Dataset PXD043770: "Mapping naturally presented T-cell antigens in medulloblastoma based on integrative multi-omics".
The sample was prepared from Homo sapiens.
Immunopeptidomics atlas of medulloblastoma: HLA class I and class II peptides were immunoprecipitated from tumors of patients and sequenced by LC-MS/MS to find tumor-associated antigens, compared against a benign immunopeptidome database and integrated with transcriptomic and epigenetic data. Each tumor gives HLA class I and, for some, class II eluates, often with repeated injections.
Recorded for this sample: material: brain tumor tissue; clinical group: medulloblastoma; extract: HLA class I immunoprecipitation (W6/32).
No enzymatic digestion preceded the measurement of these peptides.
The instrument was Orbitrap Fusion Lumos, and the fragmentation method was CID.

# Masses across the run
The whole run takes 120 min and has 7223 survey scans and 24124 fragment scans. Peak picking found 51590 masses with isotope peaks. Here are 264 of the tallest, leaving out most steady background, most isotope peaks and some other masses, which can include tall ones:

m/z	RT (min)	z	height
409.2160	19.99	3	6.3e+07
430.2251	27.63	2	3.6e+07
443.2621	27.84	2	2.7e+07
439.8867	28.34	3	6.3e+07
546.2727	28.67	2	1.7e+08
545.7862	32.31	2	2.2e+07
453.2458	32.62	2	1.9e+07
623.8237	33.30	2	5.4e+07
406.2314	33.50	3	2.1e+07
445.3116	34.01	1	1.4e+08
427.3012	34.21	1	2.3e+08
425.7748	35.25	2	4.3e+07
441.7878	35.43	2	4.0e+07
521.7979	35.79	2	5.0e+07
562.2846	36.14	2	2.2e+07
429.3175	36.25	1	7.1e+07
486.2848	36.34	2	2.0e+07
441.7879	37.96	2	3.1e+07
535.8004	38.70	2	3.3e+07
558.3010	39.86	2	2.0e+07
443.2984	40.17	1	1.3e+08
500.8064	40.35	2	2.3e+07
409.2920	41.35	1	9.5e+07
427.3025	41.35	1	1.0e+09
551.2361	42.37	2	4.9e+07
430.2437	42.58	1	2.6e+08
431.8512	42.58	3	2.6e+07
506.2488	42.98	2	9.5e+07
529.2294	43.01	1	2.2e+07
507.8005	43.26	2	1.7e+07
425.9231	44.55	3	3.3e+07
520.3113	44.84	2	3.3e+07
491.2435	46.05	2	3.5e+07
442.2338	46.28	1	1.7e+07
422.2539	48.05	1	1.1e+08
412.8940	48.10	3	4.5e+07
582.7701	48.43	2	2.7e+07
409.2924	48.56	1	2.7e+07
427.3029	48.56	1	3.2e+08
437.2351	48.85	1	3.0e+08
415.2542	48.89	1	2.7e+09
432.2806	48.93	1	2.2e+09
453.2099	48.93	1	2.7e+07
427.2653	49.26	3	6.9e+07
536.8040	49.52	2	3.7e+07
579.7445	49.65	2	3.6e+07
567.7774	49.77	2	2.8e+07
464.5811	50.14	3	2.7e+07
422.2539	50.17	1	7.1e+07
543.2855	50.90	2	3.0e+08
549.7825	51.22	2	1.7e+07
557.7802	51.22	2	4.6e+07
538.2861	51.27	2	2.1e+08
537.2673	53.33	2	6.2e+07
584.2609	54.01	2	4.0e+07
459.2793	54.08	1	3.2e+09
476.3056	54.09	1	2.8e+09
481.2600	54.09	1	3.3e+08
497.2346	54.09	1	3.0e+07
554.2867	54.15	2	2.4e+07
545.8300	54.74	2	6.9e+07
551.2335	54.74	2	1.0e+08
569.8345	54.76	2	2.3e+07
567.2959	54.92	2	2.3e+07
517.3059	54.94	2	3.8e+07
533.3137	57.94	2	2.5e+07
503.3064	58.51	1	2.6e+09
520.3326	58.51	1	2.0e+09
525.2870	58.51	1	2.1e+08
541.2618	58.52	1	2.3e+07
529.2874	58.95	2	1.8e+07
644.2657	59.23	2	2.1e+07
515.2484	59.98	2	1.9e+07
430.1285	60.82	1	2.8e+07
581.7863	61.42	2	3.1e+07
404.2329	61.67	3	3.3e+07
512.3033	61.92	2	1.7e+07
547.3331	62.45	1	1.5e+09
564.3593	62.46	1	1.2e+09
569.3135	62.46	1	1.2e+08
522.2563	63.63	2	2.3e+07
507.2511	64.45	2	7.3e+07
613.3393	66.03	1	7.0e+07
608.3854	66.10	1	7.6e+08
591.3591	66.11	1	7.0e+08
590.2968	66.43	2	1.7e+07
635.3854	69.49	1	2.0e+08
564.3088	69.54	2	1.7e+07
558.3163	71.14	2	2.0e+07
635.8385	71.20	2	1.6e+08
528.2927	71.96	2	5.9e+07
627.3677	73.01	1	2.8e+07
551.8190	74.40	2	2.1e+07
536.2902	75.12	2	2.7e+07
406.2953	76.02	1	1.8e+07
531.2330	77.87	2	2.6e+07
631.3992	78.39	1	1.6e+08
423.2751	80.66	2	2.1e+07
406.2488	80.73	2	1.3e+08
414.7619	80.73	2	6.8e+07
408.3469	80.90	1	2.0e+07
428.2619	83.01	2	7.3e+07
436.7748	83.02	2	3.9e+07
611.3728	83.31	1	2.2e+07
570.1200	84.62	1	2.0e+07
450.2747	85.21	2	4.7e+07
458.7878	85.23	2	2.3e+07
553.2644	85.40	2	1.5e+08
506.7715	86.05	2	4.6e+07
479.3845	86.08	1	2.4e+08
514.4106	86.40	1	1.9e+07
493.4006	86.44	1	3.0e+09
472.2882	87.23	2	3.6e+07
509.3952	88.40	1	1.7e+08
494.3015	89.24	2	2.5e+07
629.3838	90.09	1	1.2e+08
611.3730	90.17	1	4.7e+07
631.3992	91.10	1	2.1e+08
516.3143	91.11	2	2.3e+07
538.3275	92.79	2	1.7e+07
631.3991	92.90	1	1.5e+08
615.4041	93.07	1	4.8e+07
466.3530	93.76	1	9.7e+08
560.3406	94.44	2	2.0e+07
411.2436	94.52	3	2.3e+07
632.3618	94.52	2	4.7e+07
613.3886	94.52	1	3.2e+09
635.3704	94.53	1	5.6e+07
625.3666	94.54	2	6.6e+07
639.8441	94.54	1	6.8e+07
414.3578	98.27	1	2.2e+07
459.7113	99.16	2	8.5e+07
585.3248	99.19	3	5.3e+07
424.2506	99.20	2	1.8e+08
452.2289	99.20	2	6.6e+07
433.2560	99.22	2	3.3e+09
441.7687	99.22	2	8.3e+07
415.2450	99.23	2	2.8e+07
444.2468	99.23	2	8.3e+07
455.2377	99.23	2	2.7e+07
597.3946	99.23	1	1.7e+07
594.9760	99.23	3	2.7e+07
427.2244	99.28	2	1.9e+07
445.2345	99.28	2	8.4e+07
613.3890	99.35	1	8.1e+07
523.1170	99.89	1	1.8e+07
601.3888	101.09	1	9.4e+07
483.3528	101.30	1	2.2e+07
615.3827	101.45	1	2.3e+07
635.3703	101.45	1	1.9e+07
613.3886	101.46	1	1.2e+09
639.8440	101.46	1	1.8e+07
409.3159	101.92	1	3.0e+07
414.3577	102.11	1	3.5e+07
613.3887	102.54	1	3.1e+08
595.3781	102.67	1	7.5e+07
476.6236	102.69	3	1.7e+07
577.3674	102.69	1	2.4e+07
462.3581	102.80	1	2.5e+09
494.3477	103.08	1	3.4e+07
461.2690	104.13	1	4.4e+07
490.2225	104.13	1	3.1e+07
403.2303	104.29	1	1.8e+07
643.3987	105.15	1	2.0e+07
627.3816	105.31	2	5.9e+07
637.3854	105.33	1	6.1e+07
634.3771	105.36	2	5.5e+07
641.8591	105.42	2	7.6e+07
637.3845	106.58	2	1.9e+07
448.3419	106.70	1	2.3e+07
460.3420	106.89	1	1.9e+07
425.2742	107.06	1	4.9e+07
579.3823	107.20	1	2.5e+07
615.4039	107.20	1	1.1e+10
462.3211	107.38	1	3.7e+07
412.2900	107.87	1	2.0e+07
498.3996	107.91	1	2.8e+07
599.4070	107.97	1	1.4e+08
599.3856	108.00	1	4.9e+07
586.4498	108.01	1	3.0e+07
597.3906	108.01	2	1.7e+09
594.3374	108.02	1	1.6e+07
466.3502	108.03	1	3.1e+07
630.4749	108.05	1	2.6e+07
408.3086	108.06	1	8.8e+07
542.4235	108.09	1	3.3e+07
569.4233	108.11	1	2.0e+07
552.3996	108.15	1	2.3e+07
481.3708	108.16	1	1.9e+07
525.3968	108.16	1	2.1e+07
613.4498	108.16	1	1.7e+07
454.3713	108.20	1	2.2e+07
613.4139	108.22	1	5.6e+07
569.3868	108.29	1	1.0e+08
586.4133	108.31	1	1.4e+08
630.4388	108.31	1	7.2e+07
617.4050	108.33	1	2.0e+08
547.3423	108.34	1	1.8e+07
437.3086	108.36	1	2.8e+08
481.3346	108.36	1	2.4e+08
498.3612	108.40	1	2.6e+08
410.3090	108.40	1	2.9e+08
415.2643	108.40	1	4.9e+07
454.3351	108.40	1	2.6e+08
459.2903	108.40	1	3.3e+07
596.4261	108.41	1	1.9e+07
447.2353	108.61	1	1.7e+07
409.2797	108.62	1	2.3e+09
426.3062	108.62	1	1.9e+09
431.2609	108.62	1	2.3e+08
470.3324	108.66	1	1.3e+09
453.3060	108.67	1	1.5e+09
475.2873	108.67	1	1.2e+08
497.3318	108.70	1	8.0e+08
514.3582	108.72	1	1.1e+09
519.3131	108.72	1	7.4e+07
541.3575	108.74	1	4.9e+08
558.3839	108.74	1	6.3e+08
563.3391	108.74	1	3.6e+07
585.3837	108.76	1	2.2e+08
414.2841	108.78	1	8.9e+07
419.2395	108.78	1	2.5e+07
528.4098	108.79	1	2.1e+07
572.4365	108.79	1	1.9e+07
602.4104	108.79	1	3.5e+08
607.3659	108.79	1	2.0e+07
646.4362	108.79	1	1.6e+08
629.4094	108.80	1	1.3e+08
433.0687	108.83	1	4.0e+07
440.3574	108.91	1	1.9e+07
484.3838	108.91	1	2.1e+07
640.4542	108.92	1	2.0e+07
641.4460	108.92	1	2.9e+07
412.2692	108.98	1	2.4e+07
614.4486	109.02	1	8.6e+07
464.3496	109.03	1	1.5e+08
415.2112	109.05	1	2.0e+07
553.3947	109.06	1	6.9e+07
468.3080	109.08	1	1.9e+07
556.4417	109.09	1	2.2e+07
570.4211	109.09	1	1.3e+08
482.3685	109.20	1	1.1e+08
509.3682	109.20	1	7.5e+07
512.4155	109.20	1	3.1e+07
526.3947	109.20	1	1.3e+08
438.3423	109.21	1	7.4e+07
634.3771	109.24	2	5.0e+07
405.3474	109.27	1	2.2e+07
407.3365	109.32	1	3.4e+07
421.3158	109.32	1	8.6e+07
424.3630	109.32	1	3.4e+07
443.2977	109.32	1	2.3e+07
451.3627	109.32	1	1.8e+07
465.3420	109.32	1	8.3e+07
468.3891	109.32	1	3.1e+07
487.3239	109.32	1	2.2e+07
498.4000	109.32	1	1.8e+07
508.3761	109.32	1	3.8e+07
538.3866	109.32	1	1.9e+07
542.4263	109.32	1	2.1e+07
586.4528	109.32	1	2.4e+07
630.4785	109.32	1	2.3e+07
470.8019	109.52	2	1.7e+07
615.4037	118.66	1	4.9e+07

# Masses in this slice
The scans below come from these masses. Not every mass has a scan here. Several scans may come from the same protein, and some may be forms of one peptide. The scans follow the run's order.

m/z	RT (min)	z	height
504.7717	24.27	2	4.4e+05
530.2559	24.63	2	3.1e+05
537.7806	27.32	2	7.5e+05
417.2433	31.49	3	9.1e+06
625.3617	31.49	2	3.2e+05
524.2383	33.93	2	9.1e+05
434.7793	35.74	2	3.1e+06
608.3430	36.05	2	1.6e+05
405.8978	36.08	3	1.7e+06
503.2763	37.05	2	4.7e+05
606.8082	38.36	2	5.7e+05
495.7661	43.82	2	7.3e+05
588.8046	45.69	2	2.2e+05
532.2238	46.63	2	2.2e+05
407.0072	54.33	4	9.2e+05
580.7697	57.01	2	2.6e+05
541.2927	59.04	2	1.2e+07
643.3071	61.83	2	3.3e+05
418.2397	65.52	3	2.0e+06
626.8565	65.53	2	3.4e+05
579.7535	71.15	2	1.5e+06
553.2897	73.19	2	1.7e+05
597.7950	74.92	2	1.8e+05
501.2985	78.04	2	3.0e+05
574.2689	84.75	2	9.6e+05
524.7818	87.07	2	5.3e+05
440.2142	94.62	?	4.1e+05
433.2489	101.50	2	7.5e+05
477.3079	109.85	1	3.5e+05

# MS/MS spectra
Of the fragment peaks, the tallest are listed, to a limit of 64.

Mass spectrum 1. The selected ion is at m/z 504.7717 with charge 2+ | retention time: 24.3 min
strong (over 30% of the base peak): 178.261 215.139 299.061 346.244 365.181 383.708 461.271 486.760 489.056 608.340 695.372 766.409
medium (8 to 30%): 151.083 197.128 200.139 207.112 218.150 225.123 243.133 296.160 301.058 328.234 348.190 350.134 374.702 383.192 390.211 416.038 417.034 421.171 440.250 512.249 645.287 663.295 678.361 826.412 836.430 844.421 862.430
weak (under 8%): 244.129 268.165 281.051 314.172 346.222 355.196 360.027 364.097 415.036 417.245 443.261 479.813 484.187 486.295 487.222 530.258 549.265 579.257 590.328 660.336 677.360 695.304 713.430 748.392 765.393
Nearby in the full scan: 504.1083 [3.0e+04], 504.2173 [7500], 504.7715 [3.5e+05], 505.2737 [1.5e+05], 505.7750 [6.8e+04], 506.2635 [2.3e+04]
Call: EIASFDKAK
Est. probability: 0.99
Annotated peaks: {"200.139": "y2-H2O", "215.139": "a2", "218.150": "y2", "225.123": "b2-H2O", "243.133": "b2", "244.129": "DK internal", "296.160": "b3-H2O", "314.172": "b3", "328.234": "y3-H2O", "346.244": "y3", "348.190": "y6++", "350.134": "SFD internal", "374.702": "y7-H2O++", "383.192": "b4-H2O", "383.708": "y7++", "421.171": "ASFD internal", "440.250": "y8++", "443.261": "y4-H2O", "461.271": "y4", "530.258": "b5-H2O", "590.328": "y5-H2O", "608.340": "y5", "645.287": "b6-H2O", "663.295": "b6", "677.360": "y6-H2O", "695.372": "y6", "748.392": "y7-H2O", "766.409": "y7", "844.421": "b8-H2O", "862.430": "b8"}

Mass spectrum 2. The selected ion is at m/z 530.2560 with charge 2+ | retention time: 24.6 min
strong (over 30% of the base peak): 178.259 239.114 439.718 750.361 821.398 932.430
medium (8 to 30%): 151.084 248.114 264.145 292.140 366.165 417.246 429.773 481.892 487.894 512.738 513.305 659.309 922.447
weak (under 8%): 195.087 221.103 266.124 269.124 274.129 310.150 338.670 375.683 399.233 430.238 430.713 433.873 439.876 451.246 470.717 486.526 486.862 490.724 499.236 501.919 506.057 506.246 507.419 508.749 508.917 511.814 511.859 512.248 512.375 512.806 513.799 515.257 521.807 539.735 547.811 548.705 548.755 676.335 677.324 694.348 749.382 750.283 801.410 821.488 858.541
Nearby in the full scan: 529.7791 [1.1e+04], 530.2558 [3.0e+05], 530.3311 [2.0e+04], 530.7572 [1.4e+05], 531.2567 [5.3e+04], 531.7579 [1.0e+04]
Call: HTAPMRPSY
Est. probability: 0.99
Annotated peaks: {"221.103": "b2-H2O", "239.114": "b2", "292.140": "b3-H2O", "310.150": "b3", "338.670": "b6-H2O++", "366.165": "y3", "375.683": "y6++", "430.713": "b8-H2O++", "439.718": "b8++", "676.335": "b6-H2O", "677.324": "b6-NH3", "694.348": "b6", "750.361": "y6", "821.398": "y7", "922.447": "y8"}

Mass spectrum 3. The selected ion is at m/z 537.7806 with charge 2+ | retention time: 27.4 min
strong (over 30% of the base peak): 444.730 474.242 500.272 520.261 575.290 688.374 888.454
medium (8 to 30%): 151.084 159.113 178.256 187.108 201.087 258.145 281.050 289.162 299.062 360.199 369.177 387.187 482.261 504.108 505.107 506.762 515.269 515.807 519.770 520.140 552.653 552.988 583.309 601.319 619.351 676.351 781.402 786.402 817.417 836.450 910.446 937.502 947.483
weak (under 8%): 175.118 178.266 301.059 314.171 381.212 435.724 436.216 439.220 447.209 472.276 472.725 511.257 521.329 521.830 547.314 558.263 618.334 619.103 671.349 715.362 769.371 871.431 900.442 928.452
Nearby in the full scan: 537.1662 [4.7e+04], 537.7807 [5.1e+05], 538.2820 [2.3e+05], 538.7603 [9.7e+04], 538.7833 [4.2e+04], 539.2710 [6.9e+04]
Call: no reliable match

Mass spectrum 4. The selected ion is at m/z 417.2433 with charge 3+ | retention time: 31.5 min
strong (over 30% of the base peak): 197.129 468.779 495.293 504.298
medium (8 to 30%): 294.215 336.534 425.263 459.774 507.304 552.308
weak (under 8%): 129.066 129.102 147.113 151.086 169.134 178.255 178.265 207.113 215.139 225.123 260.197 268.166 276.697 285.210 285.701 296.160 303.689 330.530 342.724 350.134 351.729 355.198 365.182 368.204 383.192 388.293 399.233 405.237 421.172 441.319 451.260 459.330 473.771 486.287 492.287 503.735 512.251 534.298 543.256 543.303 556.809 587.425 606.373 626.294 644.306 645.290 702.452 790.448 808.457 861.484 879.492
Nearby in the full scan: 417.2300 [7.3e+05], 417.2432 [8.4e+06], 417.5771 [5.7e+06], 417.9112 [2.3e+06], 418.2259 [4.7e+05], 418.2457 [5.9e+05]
Against scan 1, this peptide measures about 241.18 Da heavier. Moved by the same mass, divided by the ion's charge: scan 1's y2 to 459.330 (y4 here), y3 to 587.425 (y5 here), y4 to 702.452 (y6 here), y6++ to 468.779 (y8++ here), y7++ to 504.298 (y9++ here).
Call: EIASFDKAKLK
Est. probability: 0.99
Annotated peaks: {"129.102": "y1-H2O", "147.113": "y1", "215.139": "a2", "225.123": "b2-H2O", "260.197": "y2", "285.701": "y5-NH3++", "294.215": "y5++", "296.160": "b3-H2O", "336.534": "y9+++", "342.724": "y6-H2O++", "350.134": "SFD internal", "351.729": "y6++", "383.192": "b4-H2O", "388.293": "y3", "421.172": "ASFD internal", "425.263": "y7++", "441.319": "y4-H2O", "459.330": "y4", "459.774": "y8-H2O++", "468.779": "y8++", "495.293": "y9-H2O++", "504.298": "y9++", "543.303": "b10-H2O++", "552.308": "b10++", "587.425": "y5", "645.290": "b6-H2O", "702.452": "y6"}
Likely interfering peptide: HEIYTVGKRF (3+, m/z 417.23): y4 507.304, b4 543.256, y5 606.373, b5 644.306

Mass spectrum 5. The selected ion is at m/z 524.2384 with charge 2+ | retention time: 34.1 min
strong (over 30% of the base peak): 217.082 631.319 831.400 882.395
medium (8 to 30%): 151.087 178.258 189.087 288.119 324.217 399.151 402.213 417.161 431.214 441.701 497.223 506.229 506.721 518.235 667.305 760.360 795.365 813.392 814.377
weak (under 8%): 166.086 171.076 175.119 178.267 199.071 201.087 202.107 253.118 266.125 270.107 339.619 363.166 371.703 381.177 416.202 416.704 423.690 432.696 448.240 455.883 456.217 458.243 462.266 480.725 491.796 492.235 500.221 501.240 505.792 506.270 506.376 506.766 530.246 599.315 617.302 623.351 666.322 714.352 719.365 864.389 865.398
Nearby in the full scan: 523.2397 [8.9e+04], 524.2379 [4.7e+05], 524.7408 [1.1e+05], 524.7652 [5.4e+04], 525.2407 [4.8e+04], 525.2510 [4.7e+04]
Call: SEAEIHQSF
Est. probability: 0.99
Annotated peaks: {"166.086": "y1", "189.087": "a2", "199.071": "b2-H2O", "201.087": "EA internal", "217.082": "b2", "253.118": "y2", "266.125": "HQ internal", "270.107": "b3-H2O", "288.119": "b3", "363.166": "y3-H2O", "381.177": "y3", "399.151": "b4-H2O", "416.202": "y7++", "417.161": "b4", "432.696": "b8-H2O++", "441.701": "b8++", "480.725": "y8++", "500.221": "y4-H2O", "518.235": "y4", "530.246": "b5", "631.319": "y5", "667.305": "b6", "760.360": "y6", "795.365": "b7", "813.392": "y7-H2O", "814.377": "y7-NH3", "831.400": "y7", "864.389": "b8-H2O", "882.395": "b8"}

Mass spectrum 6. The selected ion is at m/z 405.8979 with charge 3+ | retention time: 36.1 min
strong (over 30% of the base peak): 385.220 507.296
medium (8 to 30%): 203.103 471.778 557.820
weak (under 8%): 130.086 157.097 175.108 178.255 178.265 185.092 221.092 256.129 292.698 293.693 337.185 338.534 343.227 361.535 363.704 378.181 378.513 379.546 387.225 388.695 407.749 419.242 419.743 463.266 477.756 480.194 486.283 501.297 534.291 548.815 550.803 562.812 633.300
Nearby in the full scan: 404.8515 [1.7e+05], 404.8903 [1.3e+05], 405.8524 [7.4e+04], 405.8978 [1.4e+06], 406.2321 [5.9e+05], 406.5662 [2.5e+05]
Call: TTAQEVLARAR
Est. probability: 0.99
Annotated peaks: {"175.108": "a2", "185.092": "b2-H2O", "203.103": "b2", "256.129": "b3-H2O", "293.693": "y5++", "338.534": "y9+++", "343.227": "y6++", "407.749": "y7++", "463.266": "y8-NH3++", "471.778": "y8++", "507.296": "y9++", "548.815": "y10-H2O++", "557.820": "y10++"}

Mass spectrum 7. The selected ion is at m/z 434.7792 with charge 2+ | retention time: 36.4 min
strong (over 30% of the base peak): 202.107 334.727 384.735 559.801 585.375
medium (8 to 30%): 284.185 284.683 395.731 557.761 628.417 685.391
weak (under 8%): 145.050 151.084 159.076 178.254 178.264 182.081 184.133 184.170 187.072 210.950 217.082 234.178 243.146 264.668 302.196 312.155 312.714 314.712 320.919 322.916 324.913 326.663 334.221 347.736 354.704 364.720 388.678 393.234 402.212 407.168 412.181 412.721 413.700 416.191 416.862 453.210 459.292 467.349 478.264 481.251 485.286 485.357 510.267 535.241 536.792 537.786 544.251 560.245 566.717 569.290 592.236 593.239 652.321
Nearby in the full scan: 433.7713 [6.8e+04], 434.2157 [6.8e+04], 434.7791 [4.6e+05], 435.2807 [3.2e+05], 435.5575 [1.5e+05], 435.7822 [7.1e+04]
Call: no reliable match

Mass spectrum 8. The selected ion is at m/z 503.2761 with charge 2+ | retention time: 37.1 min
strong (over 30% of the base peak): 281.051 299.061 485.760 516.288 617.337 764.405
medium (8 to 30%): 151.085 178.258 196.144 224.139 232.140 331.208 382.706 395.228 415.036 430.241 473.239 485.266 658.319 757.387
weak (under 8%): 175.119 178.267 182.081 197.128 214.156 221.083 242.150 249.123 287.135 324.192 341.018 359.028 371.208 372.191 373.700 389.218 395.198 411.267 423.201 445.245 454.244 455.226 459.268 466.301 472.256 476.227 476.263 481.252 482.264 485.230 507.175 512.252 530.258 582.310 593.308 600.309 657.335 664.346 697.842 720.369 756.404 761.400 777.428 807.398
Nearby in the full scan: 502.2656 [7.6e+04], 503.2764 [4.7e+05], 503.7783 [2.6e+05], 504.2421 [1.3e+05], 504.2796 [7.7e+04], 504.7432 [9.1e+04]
Call: EVIAVATM[Oxidation]R
Est. probability: 0.75
Competing matches: IQFATRQAA (0.05)
Annotated peaks for the leading candidate: {"175.119": "y1", "324.192": "b3-H2O", "389.218": "y7++", "395.228": "b4-H2O", "423.201": "y3", "430.241": "y8-NH3++", "476.227": "y4-H2O", "593.308": "y5", "664.346": "y6", "777.428": "y7"}

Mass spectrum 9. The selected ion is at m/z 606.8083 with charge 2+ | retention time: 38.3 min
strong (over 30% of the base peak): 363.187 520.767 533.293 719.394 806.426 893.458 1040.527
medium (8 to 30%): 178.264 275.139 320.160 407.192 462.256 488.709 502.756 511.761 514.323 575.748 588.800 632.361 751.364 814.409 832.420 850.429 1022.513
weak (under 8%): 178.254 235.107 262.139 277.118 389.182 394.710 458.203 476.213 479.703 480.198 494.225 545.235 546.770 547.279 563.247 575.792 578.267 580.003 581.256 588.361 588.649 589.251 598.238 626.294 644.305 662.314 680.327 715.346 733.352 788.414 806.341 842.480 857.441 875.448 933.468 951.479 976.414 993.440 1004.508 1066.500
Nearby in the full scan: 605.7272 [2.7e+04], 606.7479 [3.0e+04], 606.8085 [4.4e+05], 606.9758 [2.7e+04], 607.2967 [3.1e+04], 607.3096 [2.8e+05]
Call: none found

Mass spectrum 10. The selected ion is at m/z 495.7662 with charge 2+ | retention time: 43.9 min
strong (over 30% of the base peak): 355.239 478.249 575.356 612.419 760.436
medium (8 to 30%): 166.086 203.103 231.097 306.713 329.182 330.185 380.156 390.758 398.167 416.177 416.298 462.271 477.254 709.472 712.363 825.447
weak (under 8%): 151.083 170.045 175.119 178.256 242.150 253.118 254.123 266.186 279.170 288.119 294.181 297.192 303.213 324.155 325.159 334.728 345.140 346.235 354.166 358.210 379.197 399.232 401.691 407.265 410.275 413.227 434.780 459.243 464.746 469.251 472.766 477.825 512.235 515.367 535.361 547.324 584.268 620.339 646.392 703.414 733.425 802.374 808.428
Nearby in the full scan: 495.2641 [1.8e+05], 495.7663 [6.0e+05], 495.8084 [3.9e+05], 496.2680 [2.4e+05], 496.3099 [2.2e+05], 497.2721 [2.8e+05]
Call: TEGGAPAKLF
Est. probability: 0.99
Annotated peaks: {"166.086": "y1", "203.103": "a2", "231.097": "b2", "279.170": "y2", "288.119": "b3", "297.192": "PAK internal", "345.140": "b4", "398.167": "b5-H2O", "407.265": "y3", "410.275": "PAKL internal", "413.227": "b9++", "416.177": "b5", "575.356": "y5", "584.268": "b7", "646.392": "y6", "703.414": "y7", "712.363": "b8", "760.436": "y8", "808.428": "b9-NH3", "825.447": "b9"}

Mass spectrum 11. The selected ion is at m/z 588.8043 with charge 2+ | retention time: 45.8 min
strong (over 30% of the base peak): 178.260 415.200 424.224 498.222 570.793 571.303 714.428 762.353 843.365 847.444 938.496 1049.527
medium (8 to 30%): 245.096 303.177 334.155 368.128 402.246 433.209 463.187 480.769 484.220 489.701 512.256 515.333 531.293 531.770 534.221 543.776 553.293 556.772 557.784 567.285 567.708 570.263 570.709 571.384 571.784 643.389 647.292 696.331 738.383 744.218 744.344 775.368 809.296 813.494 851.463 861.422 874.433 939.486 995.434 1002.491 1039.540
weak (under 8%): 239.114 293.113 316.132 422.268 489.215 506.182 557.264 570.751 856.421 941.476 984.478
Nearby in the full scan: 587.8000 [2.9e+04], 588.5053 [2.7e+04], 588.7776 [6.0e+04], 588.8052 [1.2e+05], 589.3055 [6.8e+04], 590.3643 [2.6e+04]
Call: DTM[Oxidation]VAQLVQR
Est. probability: 0.99
Annotated peaks: {"303.177": "y2", "402.246": "y3", "463.187": "b4", "480.769": "y8++", "515.333": "y4", "531.293": "y9++", "534.221": "b5", "643.389": "y5", "714.428": "y6", "775.368": "b7", "813.494": "y7", "856.421": "b8-H2O", "874.433": "b8", "938.496": "b9-CH4SO", "984.478": "b9-H2O", "1002.491": "b9"}

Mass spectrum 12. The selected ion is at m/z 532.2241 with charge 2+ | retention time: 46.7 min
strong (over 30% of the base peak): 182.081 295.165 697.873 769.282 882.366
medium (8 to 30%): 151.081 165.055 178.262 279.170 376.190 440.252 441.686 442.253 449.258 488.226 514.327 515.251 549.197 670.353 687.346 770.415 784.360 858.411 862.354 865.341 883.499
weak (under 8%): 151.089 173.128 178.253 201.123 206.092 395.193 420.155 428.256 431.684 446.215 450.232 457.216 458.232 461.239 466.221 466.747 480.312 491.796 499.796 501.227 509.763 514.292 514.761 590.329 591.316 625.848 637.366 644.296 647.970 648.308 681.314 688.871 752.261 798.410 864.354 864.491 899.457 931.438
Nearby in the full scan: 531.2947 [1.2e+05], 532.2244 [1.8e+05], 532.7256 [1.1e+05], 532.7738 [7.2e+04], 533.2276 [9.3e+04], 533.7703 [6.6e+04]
Call: AM[Oxidation]NSEGYLY
Est. probability: 0.99
Annotated peaks: {"182.081": "y1", "295.165": "y2", "420.155": "b4", "458.232": "y3", "515.251": "y4", "549.197": "b5", "644.296": "y5", "752.261": "b7-NH3", "769.282": "b7", "864.354": "b8-H2O", "865.341": "b8-NH3", "882.366": "b8"}
Likely interfering peptide: AENISRVLY (2+, m/z 532.79): y5 637.366, b7 770.415, y7 864.491, b8 883.499

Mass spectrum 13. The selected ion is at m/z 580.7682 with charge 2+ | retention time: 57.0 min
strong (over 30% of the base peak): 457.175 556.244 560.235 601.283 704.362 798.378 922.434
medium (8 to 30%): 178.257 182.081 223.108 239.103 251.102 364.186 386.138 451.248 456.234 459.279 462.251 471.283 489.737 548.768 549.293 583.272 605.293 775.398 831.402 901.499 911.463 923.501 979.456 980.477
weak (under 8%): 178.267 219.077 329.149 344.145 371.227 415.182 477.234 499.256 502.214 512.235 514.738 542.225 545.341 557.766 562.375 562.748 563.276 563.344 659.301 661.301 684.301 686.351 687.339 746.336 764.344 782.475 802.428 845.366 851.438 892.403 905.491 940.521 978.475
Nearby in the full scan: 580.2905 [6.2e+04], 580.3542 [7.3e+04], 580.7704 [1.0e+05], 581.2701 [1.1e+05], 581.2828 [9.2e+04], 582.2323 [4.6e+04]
Call: IFSEQVAM[Oxidation]GY
Est. probability: 0.99
Annotated peaks: {"182.081": "y1", "239.103": "y2", "386.138": "y3", "457.175": "y4", "477.234": "b4", "548.768": "precursor-CH4SO++", "556.244": "y5", "605.293": "b5", "684.301": "y6", "686.351": "b6-H2O", "687.339": "b6-NH3", "704.362": "b6", "775.398": "b7", "922.434": "b8", "979.456": "b9"}
Likely interfering peptide: SYLPRSFEY (2+, m/z 581.28): b2 251.102, b3 364.186, y6 798.378, b7 851.438, y7 911.463, b8 980.477

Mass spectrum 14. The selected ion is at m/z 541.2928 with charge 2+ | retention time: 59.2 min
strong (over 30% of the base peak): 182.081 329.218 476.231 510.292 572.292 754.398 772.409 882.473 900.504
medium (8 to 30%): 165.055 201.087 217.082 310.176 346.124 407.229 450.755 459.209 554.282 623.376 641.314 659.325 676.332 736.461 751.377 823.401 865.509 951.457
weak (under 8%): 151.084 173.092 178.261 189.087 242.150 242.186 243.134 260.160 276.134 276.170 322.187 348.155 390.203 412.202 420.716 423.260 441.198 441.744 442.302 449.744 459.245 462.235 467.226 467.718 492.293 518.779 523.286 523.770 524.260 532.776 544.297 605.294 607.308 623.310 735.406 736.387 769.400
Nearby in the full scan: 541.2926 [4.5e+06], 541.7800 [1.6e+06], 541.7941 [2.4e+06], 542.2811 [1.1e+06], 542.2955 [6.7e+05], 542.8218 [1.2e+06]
Call: SEELLSLKY
Est. probability: 0.99
Annotated peaks: {"182.081": "y1", "189.087": "a2", "217.082": "b2", "242.186": "LK internal", "243.134": "EL internal", "310.176": "y2", "329.218": "SLK internal", "346.124": "b3", "423.260": "y3", "441.198": "b4-H2O", "442.302": "LSLK internal", "450.755": "b8++", "459.209": "b4", "510.292": "y4", "532.776": "precursor-NH3++", "544.297": "a5", "554.282": "b5-H2O", "572.292": "b5", "623.376": "y5", "641.314": "b6-H2O", "659.325": "b6", "736.461": "y6", "754.398": "b7-H2O", "772.409": "b7", "865.509": "y7", "900.504": "b8"}
Likely interfering peptide: AEFKEAFQL (2+, m/z 541.78): b2 201.087, y2 260.160, b3 348.155, y3 407.229, b5 605.294, y5 607.308, b6 676.332, y6 735.406, b7 823.401, y7 882.473, b8 951.457

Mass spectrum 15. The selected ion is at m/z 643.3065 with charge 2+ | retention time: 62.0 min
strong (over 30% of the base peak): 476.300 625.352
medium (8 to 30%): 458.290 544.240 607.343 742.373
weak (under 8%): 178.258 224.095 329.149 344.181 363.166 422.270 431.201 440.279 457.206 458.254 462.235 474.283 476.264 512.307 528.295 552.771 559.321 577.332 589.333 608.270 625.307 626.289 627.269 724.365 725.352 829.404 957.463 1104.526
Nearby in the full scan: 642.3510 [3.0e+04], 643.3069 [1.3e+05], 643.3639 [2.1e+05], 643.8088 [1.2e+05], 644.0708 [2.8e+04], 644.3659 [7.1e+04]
Call: AEQQSVVSQFY
Est. probability: 0.99
Annotated peaks: {"329.149": "b3", "363.166": "SQF internal", "457.206": "b4", "462.235": "VSQF internal", "544.240": "b5", "625.307": "y5-H2O", "626.289": "b6-NH3", "724.365": "b7-H2O", "725.352": "b7-NH3", "742.373": "b7", "829.404": "b8", "957.463": "b9", "1104.526": "b10"}

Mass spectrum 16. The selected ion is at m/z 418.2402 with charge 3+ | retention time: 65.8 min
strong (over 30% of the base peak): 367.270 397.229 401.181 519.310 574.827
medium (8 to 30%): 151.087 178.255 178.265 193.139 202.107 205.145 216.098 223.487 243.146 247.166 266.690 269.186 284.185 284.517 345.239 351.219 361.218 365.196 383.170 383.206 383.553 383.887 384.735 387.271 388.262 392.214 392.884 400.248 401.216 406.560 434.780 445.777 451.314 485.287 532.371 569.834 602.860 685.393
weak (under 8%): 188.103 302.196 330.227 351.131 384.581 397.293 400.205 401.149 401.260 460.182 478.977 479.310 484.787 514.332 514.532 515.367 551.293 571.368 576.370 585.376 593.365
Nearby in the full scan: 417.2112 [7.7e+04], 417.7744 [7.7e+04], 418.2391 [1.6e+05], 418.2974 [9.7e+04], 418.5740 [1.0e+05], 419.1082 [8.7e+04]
Call: NTFDFIKVLR
Est. probability: 0.99
Annotated peaks: {"188.103": "a2", "216.098": "b2", "387.271": "y3", "388.262": "y6++", "445.777": "y7++", "460.182": "b4-H2O", "515.367": "y4", "519.310": "y8++", "569.834": "y9++"}

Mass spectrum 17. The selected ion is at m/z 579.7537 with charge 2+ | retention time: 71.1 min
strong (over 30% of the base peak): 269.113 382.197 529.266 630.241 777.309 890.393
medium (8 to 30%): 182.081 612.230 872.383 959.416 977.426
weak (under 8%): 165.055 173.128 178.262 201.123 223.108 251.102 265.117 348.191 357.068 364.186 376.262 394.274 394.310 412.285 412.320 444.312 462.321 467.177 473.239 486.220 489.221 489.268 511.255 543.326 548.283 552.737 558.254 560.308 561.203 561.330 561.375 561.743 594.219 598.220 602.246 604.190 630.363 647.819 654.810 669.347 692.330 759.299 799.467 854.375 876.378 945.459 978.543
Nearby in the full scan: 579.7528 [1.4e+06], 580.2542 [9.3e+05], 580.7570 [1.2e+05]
Call: YTSDYFISY
Est. probability: 0.99
Annotated peaks: {"173.128": "IS-CO internal", "182.081": "y1", "201.123": "IS internal", "251.102": "y2-H2O", "265.117": "b2", "269.113": "y2", "348.191": "FIS internal", "364.186": "y3-H2O", "382.197": "y3", "467.177": "b4", "511.255": "y4-H2O", "529.266": "y4", "602.246": "a5", "612.230": "b5-H2O", "630.241": "b5", "692.330": "y5", "759.299": "b6-H2O", "777.309": "b6", "872.383": "b7-H2O", "876.378": "y7-H2O", "890.393": "b7", "959.416": "b8-H2O", "977.426": "b8"}

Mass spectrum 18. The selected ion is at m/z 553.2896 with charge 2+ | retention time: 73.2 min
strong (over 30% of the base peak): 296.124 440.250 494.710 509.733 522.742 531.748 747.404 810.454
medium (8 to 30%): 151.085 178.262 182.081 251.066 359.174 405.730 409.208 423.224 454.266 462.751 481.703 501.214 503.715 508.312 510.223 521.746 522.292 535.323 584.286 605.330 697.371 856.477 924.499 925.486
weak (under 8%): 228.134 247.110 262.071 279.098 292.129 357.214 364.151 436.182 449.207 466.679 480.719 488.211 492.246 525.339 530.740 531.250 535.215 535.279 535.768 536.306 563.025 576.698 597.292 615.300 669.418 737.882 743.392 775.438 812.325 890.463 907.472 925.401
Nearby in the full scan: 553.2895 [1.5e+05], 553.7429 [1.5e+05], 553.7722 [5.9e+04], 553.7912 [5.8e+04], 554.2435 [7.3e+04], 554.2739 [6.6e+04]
Call: QVMPQLLNY
Est. probability: 0.99
Annotated peaks: {"182.081": "y1", "228.134": "b2", "279.098": "y2-NH3", "296.124": "y2", "359.174": "b3", "409.208": "y3", "522.292": "y4", "584.286": "b5", "697.371": "b6", "747.404": "y6", "810.454": "b7", "907.472": "b8-NH3", "924.499": "b8"}

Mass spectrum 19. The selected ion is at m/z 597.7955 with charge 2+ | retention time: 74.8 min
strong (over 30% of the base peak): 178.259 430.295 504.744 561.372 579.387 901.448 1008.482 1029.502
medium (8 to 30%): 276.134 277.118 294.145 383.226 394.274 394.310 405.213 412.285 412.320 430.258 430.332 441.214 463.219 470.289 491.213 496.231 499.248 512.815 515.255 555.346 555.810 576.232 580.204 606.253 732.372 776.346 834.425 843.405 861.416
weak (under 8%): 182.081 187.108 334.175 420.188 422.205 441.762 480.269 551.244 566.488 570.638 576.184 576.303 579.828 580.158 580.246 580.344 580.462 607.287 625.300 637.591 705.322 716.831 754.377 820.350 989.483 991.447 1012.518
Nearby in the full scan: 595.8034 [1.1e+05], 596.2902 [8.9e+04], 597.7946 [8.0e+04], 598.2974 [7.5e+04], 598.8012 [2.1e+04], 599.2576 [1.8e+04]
Call: SVFEKYFQF
Est. probability: 0.99
Annotated peaks: {"187.108": "b2", "276.134": "y2-H2O", "277.118": "y2-NH3", "294.145": "y2", "334.175": "b3", "405.213": "FEK internal", "422.205": "y6-H2O++", "441.214": "y3", "463.219": "b4", "496.231": "y7-NH3++", "504.744": "y7++", "515.255": "b8++", "732.372": "y5", "754.377": "b6", "843.405": "y6-H2O", "861.416": "y6", "901.448": "b7", "991.447": "y7-NH3", "1008.482": "y7", "1029.502": "b8"}

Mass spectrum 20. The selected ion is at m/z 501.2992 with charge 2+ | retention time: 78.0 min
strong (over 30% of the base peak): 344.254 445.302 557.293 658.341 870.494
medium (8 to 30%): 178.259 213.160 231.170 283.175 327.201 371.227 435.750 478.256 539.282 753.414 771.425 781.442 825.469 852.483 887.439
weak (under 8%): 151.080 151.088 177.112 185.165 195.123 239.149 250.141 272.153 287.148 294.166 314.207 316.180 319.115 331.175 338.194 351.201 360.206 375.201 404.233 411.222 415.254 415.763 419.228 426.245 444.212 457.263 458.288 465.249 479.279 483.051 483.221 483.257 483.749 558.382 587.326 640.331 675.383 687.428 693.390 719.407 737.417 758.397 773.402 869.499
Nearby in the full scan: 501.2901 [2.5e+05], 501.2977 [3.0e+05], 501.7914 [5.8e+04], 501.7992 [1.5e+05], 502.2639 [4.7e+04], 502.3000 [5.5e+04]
Call: SVQELTIVL
Est. probability: 0.99
Annotated peaks: {"213.160": "y2-H2O", "231.170": "y2", "314.207": "TIV internal", "344.254": "y3", "444.212": "b4", "445.302": "y4", "457.263": "ELTI internal", "539.282": "b5-H2O", "557.293": "b5", "558.382": "y5", "640.331": "b6-H2O", "658.341": "b6", "687.428": "y6", "753.414": "b7-H2O", "771.425": "b7", "852.483": "b8-H2O", "870.494": "b8"}

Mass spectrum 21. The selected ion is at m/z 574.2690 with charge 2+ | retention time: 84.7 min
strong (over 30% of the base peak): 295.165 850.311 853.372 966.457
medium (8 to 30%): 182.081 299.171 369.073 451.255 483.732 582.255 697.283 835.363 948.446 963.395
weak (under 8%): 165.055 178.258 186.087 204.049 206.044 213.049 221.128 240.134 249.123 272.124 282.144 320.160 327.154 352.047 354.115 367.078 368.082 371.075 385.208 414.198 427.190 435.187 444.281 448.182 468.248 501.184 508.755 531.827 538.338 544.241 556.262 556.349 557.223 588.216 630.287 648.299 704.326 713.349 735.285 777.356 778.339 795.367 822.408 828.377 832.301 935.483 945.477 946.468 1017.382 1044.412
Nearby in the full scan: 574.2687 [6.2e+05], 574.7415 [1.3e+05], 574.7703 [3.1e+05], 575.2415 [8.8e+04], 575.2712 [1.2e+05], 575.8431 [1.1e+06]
Call: TFADFDGVLY
Est. probability: 0.99
Annotated peaks: {"182.081": "y1", "221.128": "a2", "249.123": "b2", "272.124": "DGV internal", "295.165": "y2", "320.160": "b3", "385.208": "DGVL internal", "435.187": "b4", "451.255": "y4", "582.255": "b5", "697.283": "b6", "713.349": "y6", "828.377": "y7", "835.363": "b8-H2O", "853.372": "b8", "948.446": "b9-H2O", "966.457": "b9"}

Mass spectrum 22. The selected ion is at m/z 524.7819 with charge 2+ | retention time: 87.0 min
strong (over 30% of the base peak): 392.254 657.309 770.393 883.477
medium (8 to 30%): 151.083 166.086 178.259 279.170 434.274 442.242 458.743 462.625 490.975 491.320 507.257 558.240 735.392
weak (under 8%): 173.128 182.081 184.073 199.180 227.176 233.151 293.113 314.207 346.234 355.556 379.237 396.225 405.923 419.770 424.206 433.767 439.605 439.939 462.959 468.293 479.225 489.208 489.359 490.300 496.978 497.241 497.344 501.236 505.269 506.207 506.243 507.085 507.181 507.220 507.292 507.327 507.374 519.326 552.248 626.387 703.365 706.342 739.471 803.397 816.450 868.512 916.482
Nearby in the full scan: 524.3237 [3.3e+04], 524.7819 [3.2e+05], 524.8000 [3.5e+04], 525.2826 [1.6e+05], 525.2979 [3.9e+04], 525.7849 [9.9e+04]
Call: IEADEVLLF
Est. probability: 0.99
Annotated peaks: {"166.086": "y1", "199.180": "LL-CO internal", "227.176": "LL internal", "279.170": "y2", "392.254": "y3", "491.320": "y4", "558.240": "b5", "657.309": "b6", "735.392": "y6", "770.393": "b7", "883.477": "b8"}

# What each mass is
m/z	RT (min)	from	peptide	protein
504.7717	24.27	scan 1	EIASFDKAK	TMSB10
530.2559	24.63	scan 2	HTAPMRPSY	TNS1
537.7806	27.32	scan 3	no label	-
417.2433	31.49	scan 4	EIASFDKAKLK	TMSB10
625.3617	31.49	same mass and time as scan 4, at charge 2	EIASFDKAKLK	TMSB10
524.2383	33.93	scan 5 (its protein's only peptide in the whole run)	SEAEIHQSF	SERPINA3 (rests on one peptide)
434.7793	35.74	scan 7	no label	-
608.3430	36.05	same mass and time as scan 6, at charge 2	TTAQEVLARAR	CDT1
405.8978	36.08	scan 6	TTAQEVLARAR	CDT1
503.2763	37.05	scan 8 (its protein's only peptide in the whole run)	EVIAVATM[Oxidation]R (uncertain)	ALOX12, if the peptide is right (rests on one peptide)
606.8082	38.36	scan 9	no label	-
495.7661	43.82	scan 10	TEGGAPAKLF	TNS1
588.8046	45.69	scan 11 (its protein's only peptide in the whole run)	DTM[Oxidation]VAQLVQR	STK24 (rests on one peptide)
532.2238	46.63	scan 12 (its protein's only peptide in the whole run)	AM[Oxidation]NSEGYLY	FGF13 (rests on one peptide)
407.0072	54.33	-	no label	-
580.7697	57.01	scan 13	IFSEQVAM[Oxidation]GY	RCC2
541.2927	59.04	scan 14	SEELLSLKY	ETS1
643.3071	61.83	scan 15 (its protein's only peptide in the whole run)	AEQQSVVSQFY	MRTFB (rests on one peptide)
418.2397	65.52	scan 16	NTFDFIKVLR	SNRNP200
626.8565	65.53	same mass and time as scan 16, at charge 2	NTFDFIKVLR	SNRNP200
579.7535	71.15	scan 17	YTSDYFISY	ETS1
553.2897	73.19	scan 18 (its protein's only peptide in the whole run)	QVMPQLLNY	PDCD2 (rests on one peptide)
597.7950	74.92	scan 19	SVFEKYFQF	ARPC2
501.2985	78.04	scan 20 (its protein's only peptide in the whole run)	SVQELTIVL	RC3H2 (rests on one peptide)
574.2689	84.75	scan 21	TFADFDGVLY	ARPC2
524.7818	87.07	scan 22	IEADEVLLF	RRAGA (or a close relative)
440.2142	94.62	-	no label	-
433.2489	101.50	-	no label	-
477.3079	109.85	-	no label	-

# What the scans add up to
- Scans 1 and 4: 2 peptides of Thymosin beta-10 (TMSB10, P63313). These scans cover residues 9-19 of its 44 residues.
- Scans 2 and 10: 2 peptides of Tensin-1 (TNS1, Q9HBL0). These scans cover residues 699-707 and 1785-1794 of its 1839 residues.
- Scans 14 and 17: 2 peptides of Protein C-ets-1 (ETS1, P14921). These scans cover residues 154-162 and 193-201 of its 441 residues.
- Scans 19 and 21: 2 peptides of Actin-related protein 2/3 complex subunit 2 (ARPC2, O15144). These scans cover residues 34-43 and 123-131 of its 300 residues.